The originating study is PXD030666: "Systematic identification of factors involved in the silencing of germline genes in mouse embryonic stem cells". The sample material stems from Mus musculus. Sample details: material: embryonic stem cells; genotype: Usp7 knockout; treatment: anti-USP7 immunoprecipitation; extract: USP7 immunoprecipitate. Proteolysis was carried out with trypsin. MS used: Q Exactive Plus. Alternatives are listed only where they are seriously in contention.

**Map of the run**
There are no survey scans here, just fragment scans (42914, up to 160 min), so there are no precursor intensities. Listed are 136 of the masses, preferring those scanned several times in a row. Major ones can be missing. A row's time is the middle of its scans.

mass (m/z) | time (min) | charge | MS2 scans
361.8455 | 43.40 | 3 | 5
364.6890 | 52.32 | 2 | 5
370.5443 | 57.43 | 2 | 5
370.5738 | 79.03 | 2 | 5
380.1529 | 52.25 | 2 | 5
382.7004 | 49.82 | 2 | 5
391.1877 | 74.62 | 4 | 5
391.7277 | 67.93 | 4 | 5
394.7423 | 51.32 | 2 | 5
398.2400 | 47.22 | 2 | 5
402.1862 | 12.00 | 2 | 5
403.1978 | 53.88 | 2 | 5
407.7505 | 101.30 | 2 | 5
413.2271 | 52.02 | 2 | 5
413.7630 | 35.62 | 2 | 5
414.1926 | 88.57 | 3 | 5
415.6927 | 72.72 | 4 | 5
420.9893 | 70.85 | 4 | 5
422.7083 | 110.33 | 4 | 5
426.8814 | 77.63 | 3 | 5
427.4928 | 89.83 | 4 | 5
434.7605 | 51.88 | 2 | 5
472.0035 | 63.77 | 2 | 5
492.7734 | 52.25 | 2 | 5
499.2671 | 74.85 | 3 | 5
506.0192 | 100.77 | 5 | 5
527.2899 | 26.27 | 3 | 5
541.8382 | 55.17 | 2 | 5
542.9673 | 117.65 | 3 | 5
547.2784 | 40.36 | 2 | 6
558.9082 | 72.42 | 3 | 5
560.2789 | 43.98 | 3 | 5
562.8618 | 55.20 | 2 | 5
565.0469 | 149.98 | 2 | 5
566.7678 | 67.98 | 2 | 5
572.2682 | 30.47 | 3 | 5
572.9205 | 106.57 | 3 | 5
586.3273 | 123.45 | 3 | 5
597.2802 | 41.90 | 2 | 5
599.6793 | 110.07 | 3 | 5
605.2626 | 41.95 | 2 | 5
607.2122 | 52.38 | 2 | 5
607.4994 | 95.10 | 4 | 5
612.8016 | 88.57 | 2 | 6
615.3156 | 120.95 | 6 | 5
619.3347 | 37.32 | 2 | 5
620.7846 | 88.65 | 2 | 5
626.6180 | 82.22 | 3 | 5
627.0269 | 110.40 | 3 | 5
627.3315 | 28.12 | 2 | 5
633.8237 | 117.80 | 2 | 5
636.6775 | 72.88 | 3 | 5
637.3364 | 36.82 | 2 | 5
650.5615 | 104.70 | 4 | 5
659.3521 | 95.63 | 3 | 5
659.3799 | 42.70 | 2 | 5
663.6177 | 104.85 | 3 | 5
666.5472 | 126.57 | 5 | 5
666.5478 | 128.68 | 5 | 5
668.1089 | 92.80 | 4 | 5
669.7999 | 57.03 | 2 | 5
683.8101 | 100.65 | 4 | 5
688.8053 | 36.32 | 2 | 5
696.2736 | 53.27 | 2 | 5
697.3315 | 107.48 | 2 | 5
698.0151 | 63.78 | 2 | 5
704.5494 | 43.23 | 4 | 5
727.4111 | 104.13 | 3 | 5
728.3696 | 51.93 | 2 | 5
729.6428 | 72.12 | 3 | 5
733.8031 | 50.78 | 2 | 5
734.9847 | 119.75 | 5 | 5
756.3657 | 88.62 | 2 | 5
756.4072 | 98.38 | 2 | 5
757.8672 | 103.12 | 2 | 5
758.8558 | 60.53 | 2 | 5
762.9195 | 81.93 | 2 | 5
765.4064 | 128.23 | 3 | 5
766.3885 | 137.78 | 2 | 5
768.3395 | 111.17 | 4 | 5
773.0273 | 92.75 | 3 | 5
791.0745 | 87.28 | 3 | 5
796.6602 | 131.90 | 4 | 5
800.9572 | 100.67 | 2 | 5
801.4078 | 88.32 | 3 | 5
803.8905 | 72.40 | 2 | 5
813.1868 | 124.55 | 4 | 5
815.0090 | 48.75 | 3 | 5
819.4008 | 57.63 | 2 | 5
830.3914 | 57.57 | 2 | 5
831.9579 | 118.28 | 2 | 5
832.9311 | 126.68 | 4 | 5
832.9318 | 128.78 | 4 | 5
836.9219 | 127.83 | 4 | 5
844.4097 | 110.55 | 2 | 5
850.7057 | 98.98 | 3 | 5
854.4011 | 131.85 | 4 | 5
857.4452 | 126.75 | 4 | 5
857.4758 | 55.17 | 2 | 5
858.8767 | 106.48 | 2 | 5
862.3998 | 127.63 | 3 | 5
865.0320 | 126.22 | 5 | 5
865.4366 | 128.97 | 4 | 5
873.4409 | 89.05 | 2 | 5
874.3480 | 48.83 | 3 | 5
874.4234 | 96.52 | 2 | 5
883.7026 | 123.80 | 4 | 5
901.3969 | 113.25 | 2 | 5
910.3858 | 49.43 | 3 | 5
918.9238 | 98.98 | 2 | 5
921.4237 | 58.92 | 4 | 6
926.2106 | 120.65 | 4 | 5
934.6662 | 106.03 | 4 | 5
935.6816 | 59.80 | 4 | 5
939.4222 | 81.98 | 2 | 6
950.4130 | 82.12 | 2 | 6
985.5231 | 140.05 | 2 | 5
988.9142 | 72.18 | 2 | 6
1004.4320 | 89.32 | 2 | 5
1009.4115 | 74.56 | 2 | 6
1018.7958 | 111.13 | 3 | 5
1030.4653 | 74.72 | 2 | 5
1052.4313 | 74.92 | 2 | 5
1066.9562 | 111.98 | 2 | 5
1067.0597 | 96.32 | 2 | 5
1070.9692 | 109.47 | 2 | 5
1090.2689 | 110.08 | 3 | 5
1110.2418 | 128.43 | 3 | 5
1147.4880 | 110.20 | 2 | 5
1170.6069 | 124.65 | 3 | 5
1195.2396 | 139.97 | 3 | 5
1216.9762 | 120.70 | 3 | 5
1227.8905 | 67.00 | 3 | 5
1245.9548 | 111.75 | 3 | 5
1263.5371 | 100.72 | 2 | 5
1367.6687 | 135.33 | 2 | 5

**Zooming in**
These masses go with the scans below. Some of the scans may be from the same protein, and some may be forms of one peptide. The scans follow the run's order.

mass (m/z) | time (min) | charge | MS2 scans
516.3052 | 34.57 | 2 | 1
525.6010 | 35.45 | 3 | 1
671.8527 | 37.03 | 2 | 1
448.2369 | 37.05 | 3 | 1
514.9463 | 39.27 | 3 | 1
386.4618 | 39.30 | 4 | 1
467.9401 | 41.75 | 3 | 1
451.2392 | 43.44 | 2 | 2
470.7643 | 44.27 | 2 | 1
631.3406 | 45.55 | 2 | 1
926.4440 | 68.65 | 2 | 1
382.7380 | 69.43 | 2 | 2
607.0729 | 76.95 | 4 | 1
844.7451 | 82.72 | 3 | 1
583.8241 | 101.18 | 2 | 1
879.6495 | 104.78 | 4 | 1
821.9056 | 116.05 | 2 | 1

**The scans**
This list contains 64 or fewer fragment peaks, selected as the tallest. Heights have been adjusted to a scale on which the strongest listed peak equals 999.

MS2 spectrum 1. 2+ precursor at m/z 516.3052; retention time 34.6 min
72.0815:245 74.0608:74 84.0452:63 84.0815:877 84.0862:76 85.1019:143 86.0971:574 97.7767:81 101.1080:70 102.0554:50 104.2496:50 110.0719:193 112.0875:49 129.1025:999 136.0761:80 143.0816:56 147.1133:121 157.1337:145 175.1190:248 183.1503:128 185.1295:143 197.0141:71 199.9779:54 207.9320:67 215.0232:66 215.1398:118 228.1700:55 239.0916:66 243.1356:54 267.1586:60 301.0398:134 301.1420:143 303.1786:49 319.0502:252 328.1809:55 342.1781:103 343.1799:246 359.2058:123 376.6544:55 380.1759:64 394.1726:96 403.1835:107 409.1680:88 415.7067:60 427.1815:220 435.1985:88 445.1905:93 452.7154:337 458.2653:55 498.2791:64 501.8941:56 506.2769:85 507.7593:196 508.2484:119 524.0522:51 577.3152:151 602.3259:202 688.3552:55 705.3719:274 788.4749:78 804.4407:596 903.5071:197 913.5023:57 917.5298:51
Sequence: KVVQATMVR (prob. 98%)
Labelled peaks: 72.0815 [imm V] | 74.0608 [imm T] | 84.0452 [imm Q-NH3] | 84.0815 [imm K-NH3] | 101.1080 [a1] | 112.0875 [imm R-NH3] | 175.1190 [y1] | 228.1700 [b2] | 506.2769 [y4] | 577.3152 [y5] | 705.3719 [y6] | 804.4407 [y7] | 903.5071 [y8]

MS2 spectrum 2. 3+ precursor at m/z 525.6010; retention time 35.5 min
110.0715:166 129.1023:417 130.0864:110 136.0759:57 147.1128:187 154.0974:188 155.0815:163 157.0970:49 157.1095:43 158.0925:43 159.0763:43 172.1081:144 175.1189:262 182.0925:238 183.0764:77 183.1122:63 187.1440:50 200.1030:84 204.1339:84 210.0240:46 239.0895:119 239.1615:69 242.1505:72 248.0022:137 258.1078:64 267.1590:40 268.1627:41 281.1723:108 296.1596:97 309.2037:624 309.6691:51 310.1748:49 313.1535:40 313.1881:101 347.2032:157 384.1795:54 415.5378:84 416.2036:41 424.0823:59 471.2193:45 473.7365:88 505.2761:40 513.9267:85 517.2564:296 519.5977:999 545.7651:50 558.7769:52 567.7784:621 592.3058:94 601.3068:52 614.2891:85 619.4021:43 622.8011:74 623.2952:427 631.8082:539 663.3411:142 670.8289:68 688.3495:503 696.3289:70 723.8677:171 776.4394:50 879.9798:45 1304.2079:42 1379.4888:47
Sequence: QALQTSQAERDTAR (prob. 99%)
Labelled peaks: 157.1095 [y1-H2O] | 158.0925 [y1-NH3] | 172.1081 [a2] | 175.1189 [y1] | 182.0925 [b2-H2O] | 183.0764 [b2-NH3] | 200.1030 [b2] | 242.1505 [int LQ] | 296.1596 [b3-NH3] | 309.6691 [y5²⁺] | 313.1881 [b3] | 347.2032 [y3] | 473.7365 [y8²⁺] | 517.2564 [y9²⁺] | 519.5977 [prec-H2O³⁺] | 558.7769 [y10-H2O²⁺] | 567.7784 [y10²⁺] | 601.3068 [y5-NH3] | 622.8011 [y11-H2O²⁺] | 623.2952 [y11-NH3²⁺] | 631.8082 [y11²⁺] | 688.3495 [y12²⁺] | 723.8677 [y13²⁺]

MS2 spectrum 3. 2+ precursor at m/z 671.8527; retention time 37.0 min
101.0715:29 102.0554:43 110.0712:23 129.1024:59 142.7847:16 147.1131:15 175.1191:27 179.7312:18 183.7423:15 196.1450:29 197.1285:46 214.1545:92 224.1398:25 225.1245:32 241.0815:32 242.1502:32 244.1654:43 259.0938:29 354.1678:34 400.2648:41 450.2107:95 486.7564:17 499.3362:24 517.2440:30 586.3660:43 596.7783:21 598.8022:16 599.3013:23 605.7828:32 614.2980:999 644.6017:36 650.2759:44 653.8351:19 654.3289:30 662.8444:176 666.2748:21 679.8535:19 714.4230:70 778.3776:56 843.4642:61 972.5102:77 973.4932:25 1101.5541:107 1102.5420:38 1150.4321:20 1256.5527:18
Sequence: QLEEEQSVRPK (prob. 99%)
Labelled peaks: 101.0715 [a1] | 102.0554 [imm E] | 129.1024 [y1-H2O] | 147.1131 [y1] | 214.1545 [a2] | 224.1398 [b2-H2O] | 225.1245 [b2-NH3] | 242.1502 [b2] | 244.1654 [y2] | 354.1678 [b3-NH3] | 400.2648 [y3] | 486.7564 [y8²⁺] | 499.3362 [y4] | 586.3660 [y5] | 598.8022 [b10²⁺] | 599.3013 [y10-NH3²⁺] | 662.8444 [prec-H2O²⁺] | 714.4230 [y6] | 843.4642 [y7] | 972.5102 [y8] | 1101.5541 [y9]

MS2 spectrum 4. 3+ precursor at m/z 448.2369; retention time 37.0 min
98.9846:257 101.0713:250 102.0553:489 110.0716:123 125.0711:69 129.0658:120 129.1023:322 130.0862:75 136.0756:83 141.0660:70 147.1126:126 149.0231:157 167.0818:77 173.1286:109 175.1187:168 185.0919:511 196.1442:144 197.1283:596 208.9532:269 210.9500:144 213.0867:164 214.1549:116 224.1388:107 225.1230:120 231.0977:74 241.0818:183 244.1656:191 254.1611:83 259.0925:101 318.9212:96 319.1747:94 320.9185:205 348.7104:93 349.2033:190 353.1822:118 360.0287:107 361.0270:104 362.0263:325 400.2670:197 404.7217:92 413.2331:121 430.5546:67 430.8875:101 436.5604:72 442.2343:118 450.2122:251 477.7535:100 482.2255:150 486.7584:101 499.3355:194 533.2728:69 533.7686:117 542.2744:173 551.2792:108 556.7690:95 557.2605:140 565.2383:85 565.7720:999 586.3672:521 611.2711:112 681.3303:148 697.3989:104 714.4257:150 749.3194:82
Same neutral mass as scan 3, at another charge and at about the same time. Shared peaks include scan 3's y1, y2, y3, y4, y5, y6 and y8²⁺.
Sequence: QLEEEQSVRPK (prob. 99%)
Labelled peaks: 101.0713 [a1] | 102.0553 [imm E] | 129.1023 [y1-H2O] | 130.0862 [y1-NH3] | 147.1126 [y1] | 214.1549 [a2] | 224.1388 [b2-H2O] | 225.1230 [b2-NH3] | 244.1656 [y2] | 348.7104 [y6-H2O²⁺] | 349.2033 [y6-NH3²⁺] | 353.1822 [b3-H2O] | 400.2670 [y3] | 413.2331 [y7-H2O²⁺] | 442.2343 [prec-H2O³⁺] | 477.7535 [y8-H2O²⁺] | 482.2255 [b4-H2O] | 486.7584 [y8²⁺] | 499.3355 [y4] | 542.2744 [y9-H2O²⁺] | 551.2792 [y9²⁺] | 586.3672 [y5] | 611.2711 [b5-H2O] | 697.3989 [y6-NH3] | 714.4257 [y6]
Apparently also in the isolation window: DPPRQPSDMGSR, charge 3, m/z 448.21; its peaks: 175.1187 [y1] | 213.0867 [b2] | 319.1747 [y3] | 450.2122 [y4] | 565.2383 [y5] | 749.3194 [y7]

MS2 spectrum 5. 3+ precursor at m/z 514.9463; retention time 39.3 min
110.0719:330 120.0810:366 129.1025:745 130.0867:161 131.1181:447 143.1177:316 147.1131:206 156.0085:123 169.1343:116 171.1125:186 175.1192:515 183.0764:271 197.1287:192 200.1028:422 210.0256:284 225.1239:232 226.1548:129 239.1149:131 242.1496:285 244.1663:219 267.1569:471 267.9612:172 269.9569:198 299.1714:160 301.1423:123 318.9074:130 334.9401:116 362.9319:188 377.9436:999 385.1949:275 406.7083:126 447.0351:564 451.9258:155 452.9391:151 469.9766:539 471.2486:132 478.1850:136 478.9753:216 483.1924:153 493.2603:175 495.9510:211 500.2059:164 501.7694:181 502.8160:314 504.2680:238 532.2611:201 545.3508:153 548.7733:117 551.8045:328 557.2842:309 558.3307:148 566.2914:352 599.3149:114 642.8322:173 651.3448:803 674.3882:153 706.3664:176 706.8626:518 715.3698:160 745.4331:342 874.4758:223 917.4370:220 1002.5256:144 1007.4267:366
Sequence: LQGLEQEAENKKR (prob. 99%)
Labelled peaks: 175.1192 [y1] | 225.1239 [b2-NH3] | 242.1496 [b2] | 299.1714 [b3] | 493.2603 [y8-NH3²⁺] | 501.7694 [y8²⁺] | 545.3508 [y4] | 557.2842 [y9-H2O²⁺] | 566.2914 [y9²⁺] | 642.8322 [y11-NH3²⁺] | 651.3448 [y11²⁺] | 674.3882 [y5] | 706.3664 [y12-H2O²⁺] | 706.8626 [y12-NH3²⁺] | 715.3698 [y12²⁺] | 745.4331 [y6] | 874.4758 [y7] | 1002.5256 [y8]

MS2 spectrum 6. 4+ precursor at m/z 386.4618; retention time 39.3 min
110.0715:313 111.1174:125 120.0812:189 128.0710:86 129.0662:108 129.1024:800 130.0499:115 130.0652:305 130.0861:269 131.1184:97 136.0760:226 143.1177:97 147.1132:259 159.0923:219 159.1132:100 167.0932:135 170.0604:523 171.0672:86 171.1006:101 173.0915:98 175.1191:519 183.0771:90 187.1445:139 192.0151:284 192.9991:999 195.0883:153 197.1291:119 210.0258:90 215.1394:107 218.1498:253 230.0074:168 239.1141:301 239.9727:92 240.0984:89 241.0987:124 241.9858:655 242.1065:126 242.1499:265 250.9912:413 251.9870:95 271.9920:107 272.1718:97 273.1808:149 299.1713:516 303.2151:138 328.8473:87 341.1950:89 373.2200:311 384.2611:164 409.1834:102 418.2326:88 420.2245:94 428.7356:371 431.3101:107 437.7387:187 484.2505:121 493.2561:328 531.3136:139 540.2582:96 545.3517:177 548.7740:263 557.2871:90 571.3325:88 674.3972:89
Same neutral mass as scan 5, in a different charge state and at about the same time. The peaks in common include that scan's b2, b3, y1, y4 and y5.
Sequence: LQGLEQEAENKKR (prob. 99%)
Labelled peaks: 175.1191 [y1] | 242.1499 [b2] | 273.1808 [y4²⁺] | 299.1713 [b3] | 303.2151 [y2] | 373.2200 [y6²⁺] | 428.7356 [y7-H2O²⁺] | 431.3101 [y3] | 437.7387 [y7²⁺] | 493.2561 [y8-NH3²⁺] | 545.3517 [y4] | 557.2871 [y9-H2O²⁺] | 674.3972 [y5]

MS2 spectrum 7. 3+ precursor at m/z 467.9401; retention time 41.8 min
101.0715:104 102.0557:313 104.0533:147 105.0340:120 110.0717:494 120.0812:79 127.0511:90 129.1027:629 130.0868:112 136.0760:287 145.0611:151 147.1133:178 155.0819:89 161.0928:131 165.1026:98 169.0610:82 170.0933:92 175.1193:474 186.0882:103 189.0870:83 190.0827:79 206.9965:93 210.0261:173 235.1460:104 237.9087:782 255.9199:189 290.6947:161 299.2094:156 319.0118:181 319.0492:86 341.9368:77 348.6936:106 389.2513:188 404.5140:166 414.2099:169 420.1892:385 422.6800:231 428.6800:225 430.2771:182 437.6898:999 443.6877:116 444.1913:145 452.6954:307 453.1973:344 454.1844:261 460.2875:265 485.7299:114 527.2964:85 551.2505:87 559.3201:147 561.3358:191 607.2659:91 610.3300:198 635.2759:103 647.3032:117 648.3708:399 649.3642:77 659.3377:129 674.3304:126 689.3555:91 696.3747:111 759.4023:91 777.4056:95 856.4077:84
Sequence: KKTPGLESTATIR (prob. 99%)
Labelled peaks: 102.0557 [imm E] | 129.1027 [b2²⁺] | 175.1193 [y1] | 389.2513 [y3] | 460.2875 [y4] | 561.3358 [y5] | 648.3708 [y6] | 759.4023 [y7-H2O] | 777.4056 [y7]

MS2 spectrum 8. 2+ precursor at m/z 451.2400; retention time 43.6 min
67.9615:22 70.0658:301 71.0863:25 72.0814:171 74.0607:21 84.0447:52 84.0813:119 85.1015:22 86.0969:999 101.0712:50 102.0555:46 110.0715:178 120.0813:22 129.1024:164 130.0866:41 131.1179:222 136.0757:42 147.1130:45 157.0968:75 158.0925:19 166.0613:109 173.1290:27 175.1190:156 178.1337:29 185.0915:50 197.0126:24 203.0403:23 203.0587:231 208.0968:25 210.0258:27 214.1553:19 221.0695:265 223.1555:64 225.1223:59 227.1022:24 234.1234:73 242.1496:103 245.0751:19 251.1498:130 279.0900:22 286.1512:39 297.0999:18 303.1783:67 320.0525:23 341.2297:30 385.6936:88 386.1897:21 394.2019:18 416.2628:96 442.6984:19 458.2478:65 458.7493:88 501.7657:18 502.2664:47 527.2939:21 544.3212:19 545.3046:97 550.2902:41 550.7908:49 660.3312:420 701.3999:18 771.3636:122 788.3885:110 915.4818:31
Sequence: LQDELQR (prob. 99%)
Labelled peaks: 84.0447 [imm E-H2O] | 86.0969 [imm L/I] | 101.0712 [imm Q] | 102.0555 [imm E] | 158.0925 [y1-NH3] | 175.1190 [y1] | 214.1553 [a2] | 225.1223 [b2-NH3] | 242.1496 [b2] | 245.0751 [int DE] | 286.1512 [y2-NH3] | 303.1783 [y2] | 385.6936 [y6-H2O²⁺] | 386.1897 [y6-NH3²⁺] | 416.2628 [y3] | 527.2939 [y4-H2O] | 545.3046 [y4] | 660.3312 [y5] | 771.3636 [y6-NH3] | 788.3885 [y6]

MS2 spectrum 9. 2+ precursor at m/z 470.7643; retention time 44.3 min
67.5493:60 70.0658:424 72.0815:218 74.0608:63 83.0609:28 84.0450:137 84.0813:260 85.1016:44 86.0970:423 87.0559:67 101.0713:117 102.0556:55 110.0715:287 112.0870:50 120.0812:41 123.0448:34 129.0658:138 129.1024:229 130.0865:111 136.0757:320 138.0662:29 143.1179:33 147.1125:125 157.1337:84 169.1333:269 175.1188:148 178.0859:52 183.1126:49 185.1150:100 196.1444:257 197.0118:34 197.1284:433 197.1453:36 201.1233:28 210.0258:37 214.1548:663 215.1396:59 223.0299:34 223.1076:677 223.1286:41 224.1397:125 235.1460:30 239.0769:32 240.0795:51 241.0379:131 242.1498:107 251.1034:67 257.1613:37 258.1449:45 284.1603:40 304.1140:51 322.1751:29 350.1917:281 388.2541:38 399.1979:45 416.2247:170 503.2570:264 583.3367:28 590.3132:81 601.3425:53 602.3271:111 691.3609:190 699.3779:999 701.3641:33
Sequence: QIPVSPGSR (prob. 99%)
Labelled peaks: 70.0658 [imm P] | 72.0815 [imm V] | 84.0450 [imm Q-NH3] | 86.0970 [imm L/I] | 101.0713 [a1] | 112.0870 [imm R-NH3] | 169.1333 [int PV-CO] | 175.1188 [y1] | 197.1284 [int PV] | 214.1548 [a2] | 224.1397 [b2-H2O] | 242.1498 [b2] | 284.1603 [int PVS] | 322.1751 [b3-NH3] | 350.1917 [y7²⁺] | 399.1979 [y4-NH3] | 416.2247 [y4] | 503.2570 [y5] | 602.3271 [y6] | 699.3779 [y7]

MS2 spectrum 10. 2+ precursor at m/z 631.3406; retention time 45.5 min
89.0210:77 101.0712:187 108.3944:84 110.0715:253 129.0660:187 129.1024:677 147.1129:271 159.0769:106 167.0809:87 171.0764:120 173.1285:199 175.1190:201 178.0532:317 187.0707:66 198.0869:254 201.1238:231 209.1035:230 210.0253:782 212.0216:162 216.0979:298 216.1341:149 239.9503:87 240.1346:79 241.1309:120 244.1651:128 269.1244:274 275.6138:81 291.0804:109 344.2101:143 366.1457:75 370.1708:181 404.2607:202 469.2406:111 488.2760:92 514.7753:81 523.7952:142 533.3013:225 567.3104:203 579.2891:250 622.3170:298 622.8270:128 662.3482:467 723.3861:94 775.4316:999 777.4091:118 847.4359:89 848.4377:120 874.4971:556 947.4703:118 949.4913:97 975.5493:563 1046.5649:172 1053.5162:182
Sequence: GASATVLEETRK (prob. 99%)
Labelled peaks: 101.0712 [a2] | 129.0660 [b2] | 129.1024 [y1-H2O] | 147.1129 [y1] | 159.0769 [int AS] | 173.1285 [int TV-CO] | 198.0869 [b3-H2O] | 201.1238 [int TV] | 216.0979 [b3] | 269.1244 [b4-H2O] | 370.1708 [b5-H2O] | 404.2607 [y3] | 469.2406 [b6-H2O] | 488.2760 [y8²⁺] | 523.7952 [y9²⁺] | 533.3013 [y4] | 567.3104 [y10²⁺] | 622.8270 [prec-NH3²⁺] | 662.3482 [y5] | 775.4316 [y6] | 874.4971 [y7] | 975.5493 [y8]

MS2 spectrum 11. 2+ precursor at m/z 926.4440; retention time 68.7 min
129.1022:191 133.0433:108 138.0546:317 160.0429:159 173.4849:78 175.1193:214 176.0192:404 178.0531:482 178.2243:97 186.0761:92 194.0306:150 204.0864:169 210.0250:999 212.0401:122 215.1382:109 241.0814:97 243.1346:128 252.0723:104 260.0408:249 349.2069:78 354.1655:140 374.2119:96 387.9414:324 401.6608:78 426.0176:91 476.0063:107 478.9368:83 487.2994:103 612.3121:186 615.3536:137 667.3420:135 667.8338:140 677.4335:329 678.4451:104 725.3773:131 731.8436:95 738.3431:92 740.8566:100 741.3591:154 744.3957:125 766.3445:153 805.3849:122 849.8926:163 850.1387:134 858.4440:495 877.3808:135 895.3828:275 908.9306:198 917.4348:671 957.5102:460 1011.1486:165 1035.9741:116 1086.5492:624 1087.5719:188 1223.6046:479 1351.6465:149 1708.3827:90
Sequence: ELEEQHEVNEQLQAR (prob. 99%)
Labelled peaks: 175.1193 [y1] | 215.1382 [a2] | 243.1346 [b2] | 354.1655 [b3-H2O] | 374.2119 [y3] | 487.2994 [y4] | 612.3121 [y10²⁺] | 615.3536 [y5] | 667.3420 [y11-H2O²⁺] | 667.8338 [y11-NH3²⁺] | 731.8436 [y12-H2O²⁺] | 738.3431 [a6] | 740.8566 [y12²⁺] | 741.3591 [y12²⁺ iso1] | 744.3957 [y6] | 766.3445 [b6] | 805.3849 [y13²⁺] | 858.4440 [y7] | 877.3808 [b7-H2O] | 895.3828 [b7] | 917.4348 [prec-H2O²⁺] | 957.5102 [y8] | 1086.5492 [y9] | 1223.6046 [y10] | 1351.6465 [y11]

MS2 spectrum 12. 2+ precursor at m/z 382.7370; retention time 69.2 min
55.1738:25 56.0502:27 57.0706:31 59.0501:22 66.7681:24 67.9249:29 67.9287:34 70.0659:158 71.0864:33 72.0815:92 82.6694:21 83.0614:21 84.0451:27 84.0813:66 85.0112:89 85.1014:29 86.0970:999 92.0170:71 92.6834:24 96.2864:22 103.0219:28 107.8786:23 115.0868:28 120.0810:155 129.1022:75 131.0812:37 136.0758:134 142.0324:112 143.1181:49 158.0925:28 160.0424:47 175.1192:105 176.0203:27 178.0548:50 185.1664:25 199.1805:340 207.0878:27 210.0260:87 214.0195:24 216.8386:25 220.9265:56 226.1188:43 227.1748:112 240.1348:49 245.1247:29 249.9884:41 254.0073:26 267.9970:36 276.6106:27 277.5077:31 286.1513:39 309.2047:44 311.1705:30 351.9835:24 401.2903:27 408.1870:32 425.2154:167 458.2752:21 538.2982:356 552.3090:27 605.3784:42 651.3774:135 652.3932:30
Sequence: unidentified

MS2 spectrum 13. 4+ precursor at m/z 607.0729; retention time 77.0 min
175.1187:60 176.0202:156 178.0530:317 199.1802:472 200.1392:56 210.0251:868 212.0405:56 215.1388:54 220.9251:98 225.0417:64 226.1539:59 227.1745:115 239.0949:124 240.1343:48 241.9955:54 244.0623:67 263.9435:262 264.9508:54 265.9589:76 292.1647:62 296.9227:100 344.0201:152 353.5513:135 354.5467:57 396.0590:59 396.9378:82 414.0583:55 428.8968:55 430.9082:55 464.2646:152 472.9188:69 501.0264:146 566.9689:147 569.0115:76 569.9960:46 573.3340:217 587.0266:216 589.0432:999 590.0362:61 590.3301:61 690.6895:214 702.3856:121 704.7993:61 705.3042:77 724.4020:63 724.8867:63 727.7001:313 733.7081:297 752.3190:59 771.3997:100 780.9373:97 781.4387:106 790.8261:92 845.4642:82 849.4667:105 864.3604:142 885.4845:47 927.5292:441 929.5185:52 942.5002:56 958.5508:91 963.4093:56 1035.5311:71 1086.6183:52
Sequence: LLEGEDAHLTQYKPKEPVTTR (prob. 99%)
Labelled peaks: 175.1187 [y1] | 199.1802 [a2] | 227.1745 [b2] | 464.2646 [y8²⁺] | 573.3340 [y5] | 590.3301 [y15³⁺] | 690.6895 [y18³⁺] | 702.3856 [y6] | 724.4020 [y12²⁺] | 733.7081 [y19³⁺] | 771.3997 [y20³⁺] | 780.9373 [y13²⁺] | 781.4387 [y13²⁺ iso1] | 849.4667 [y14²⁺] | 927.5292 [y8] | 942.5002 [y16²⁺] | 1035.5311 [y18²⁺]

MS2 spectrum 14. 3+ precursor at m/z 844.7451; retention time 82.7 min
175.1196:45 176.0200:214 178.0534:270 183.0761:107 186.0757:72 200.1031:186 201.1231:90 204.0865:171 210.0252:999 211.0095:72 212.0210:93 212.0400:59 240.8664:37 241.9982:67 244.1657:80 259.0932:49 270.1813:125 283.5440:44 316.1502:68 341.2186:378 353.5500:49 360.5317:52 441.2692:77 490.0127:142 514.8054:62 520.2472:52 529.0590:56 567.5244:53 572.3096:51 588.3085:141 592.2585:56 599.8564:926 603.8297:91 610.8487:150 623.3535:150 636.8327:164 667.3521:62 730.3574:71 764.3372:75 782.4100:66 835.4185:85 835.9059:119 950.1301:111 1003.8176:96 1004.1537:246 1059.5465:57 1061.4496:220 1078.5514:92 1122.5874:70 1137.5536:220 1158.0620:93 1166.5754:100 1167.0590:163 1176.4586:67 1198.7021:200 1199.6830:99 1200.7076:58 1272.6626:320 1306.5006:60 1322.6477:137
Sequence: AQSQDATTFAHTPPPAQTATASGFK at M+1 (prob. 60%)
Labelled peaks: 183.0761 [b2-NH3] | 200.1031 [b2] | 588.3085 [y12²⁺] | 636.8327 [y13²⁺] | 782.4100 [y8] | 1078.5514 [y11] | 1158.0620 [y23-NH3²⁺] | 1166.5754 [y23²⁺] | 1272.6626 [y13]

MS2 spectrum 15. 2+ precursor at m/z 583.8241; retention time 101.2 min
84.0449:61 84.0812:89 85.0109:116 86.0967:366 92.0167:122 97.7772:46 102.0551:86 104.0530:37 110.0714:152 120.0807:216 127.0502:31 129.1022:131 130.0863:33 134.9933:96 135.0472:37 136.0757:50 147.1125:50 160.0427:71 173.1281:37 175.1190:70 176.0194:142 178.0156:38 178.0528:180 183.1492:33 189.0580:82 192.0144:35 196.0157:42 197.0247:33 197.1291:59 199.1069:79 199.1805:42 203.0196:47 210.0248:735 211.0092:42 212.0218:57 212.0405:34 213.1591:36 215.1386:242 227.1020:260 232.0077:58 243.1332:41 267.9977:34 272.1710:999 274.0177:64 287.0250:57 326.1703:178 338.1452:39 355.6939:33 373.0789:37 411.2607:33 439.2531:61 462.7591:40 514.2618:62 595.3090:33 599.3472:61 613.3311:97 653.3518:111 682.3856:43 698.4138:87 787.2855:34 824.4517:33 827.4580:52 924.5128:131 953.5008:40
Sequence: EIPEVLVDPR (prob. 99%)
Labelled peaks: 84.0449 [imm E-H2O] | 86.0967 [imm L/I] | 102.0551 [a1] | 175.1190 [y1] | 215.1386 [a2] | 243.1332 [b2] | 272.1710 [y2] | 326.1703 [int PEV] | 439.2531 [int IPEV] | 462.7591 [y8²⁺] | 599.3472 [y5] | 653.3518 [int PEVLVD] | 698.4138 [y6] | 827.4580 [y7] | 924.5128 [y8]

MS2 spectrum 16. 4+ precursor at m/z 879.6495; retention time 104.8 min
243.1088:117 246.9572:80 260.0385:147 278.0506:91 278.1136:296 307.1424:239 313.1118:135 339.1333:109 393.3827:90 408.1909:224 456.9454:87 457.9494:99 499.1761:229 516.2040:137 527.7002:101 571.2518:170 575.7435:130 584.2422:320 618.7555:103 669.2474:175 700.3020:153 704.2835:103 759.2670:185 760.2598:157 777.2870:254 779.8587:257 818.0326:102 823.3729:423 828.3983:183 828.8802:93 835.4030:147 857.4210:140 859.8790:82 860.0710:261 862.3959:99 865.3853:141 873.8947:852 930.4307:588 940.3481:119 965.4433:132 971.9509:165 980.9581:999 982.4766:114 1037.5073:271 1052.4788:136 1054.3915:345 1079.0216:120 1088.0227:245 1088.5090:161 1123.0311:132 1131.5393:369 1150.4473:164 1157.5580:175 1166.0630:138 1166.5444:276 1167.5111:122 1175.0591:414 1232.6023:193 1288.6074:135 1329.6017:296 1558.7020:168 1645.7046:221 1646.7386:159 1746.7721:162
Sequence: QNSADC(cam)TYNLSSTLTLTSTQYNSHKEYTC(cam)K (prob. 99%)
Labelled peaks: 243.1088 [b2] | 278.1136 [int YN] | 307.1424 [y2] | 313.1118 [b3-NH3] | 408.1909 [y3] | 499.1761 [b5-NH3] | 516.2040 [b5] | 571.2518 [y4] | 700.3020 [y5] | 759.2670 [b7-H2O] | 760.2598 [b7-NH3] | 777.2870 [b7] | 779.8587 [y12²⁺] | 823.3729 [y13²⁺] | 828.3983 [y6] | 865.3853 [y14-NH3²⁺] | 873.8947 [y14²⁺] | 930.4307 [y15²⁺] | 940.3481 [b8] | 965.4433 [y7] | 971.9509 [y16-H2O²⁺] | 980.9581 [y16²⁺] | 1037.5073 [y17²⁺] | 1052.4788 [y8] | 1054.3915 [b9] | 1079.0216 [y18-H2O²⁺] | 1088.0227 [y18²⁺] | 1123.0311 [y19-NH3²⁺] | 1131.5393 [y19²⁺] | 1150.4473 [b10-NH3] | 1166.0630 [y20-H2O²⁺] | 1166.5444 [y9] | 1175.0591 [y20²⁺] | 1288.6074 [y22²⁺] | 1329.6017 [y10] | 1558.7020 [y12] | 1645.7046 [y13] | 1746.7721 [y14]

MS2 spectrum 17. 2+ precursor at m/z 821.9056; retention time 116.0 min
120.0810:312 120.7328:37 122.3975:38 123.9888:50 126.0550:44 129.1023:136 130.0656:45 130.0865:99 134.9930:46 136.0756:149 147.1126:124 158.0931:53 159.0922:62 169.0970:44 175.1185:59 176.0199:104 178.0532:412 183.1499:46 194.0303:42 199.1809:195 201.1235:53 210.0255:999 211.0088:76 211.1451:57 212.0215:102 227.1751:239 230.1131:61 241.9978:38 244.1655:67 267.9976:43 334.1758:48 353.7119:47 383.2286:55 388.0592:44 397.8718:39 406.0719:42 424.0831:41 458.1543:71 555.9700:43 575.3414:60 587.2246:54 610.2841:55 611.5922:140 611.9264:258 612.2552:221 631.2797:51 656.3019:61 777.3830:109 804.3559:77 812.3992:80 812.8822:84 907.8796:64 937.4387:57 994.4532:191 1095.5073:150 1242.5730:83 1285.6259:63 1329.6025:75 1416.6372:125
Sequence: LLSSFTGSC(cam)DSDLLK (prob. 99%)
Labelled peaks: 120.0810 [imm F] | 129.1023 [y1-H2O] | 130.0865 [y1-NH3] | 147.1126 [y1] | 199.1809 [a2] | 227.1751 [b2] | 383.2286 [b4-H2O] | 575.3414 [y5] | 656.3019 [y12-H2O²⁺] | 937.4387 [y8] | 994.4532 [y9] | 1095.5073 [y10] | 1242.5730 [y11] | 1329.6025 [y12] | 1416.6372 [y13]

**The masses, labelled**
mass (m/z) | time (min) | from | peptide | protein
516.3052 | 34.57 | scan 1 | KVVQATMVR | Herc2
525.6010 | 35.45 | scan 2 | QALQTSQAERDTAR | Cgn
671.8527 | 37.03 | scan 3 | QLEEEQSVRPK | Ccnb1
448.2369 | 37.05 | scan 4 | QLEEEQSVRPK | Ccnb1
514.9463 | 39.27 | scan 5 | LQGLEQEAENKKR | Cgn
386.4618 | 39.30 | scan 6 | LQGLEQEAENKKR | Cgn
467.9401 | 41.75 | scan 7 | KKTPGLESTATIR | Herc2
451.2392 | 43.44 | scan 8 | LQDELQR | Cgn
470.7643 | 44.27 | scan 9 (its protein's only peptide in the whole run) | QIPVSPGSR | Tmem88 (rests on one peptide)
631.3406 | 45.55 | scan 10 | GASATVLEETRK | Herc2
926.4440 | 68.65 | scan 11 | ELEEQHEVNEQLQAR | Cgn
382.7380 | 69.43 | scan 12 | unlabelled | -
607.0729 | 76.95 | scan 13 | LLEGEDAHLTQYKPKEPVTTR | Krt17 (or a close relative), a contaminant
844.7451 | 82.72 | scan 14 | AQSQDATTFAHTPPPAQTATASGFK at M+1 (uncertain) | Setd1b, if the peptide is right
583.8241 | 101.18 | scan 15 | EIPEVLVDPR | Plk1
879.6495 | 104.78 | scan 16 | QNSADC(cam)TYNLSSTLTLTSTQYNSHKEYTC(cam)K | -
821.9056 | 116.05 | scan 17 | LLSSFTGSC(cam)DSDLLK | Setd1b

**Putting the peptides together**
- Scans 1, 7 and 10: 3 peptides of E3 ubiquitin-protein ligase HERC2 (Herc2, Q4U2R1). These scans cover residues 1839-1850, 2947-2959 and 4404-4412 of its 4836 residues.
- Scans 2, 5, 6, 8 and 11: 4 peptides of Cingulin (Cgn, P59242). These scans cover residues 899-905, 908-921, 931-943 and 1122-1136 of its 1191 residues.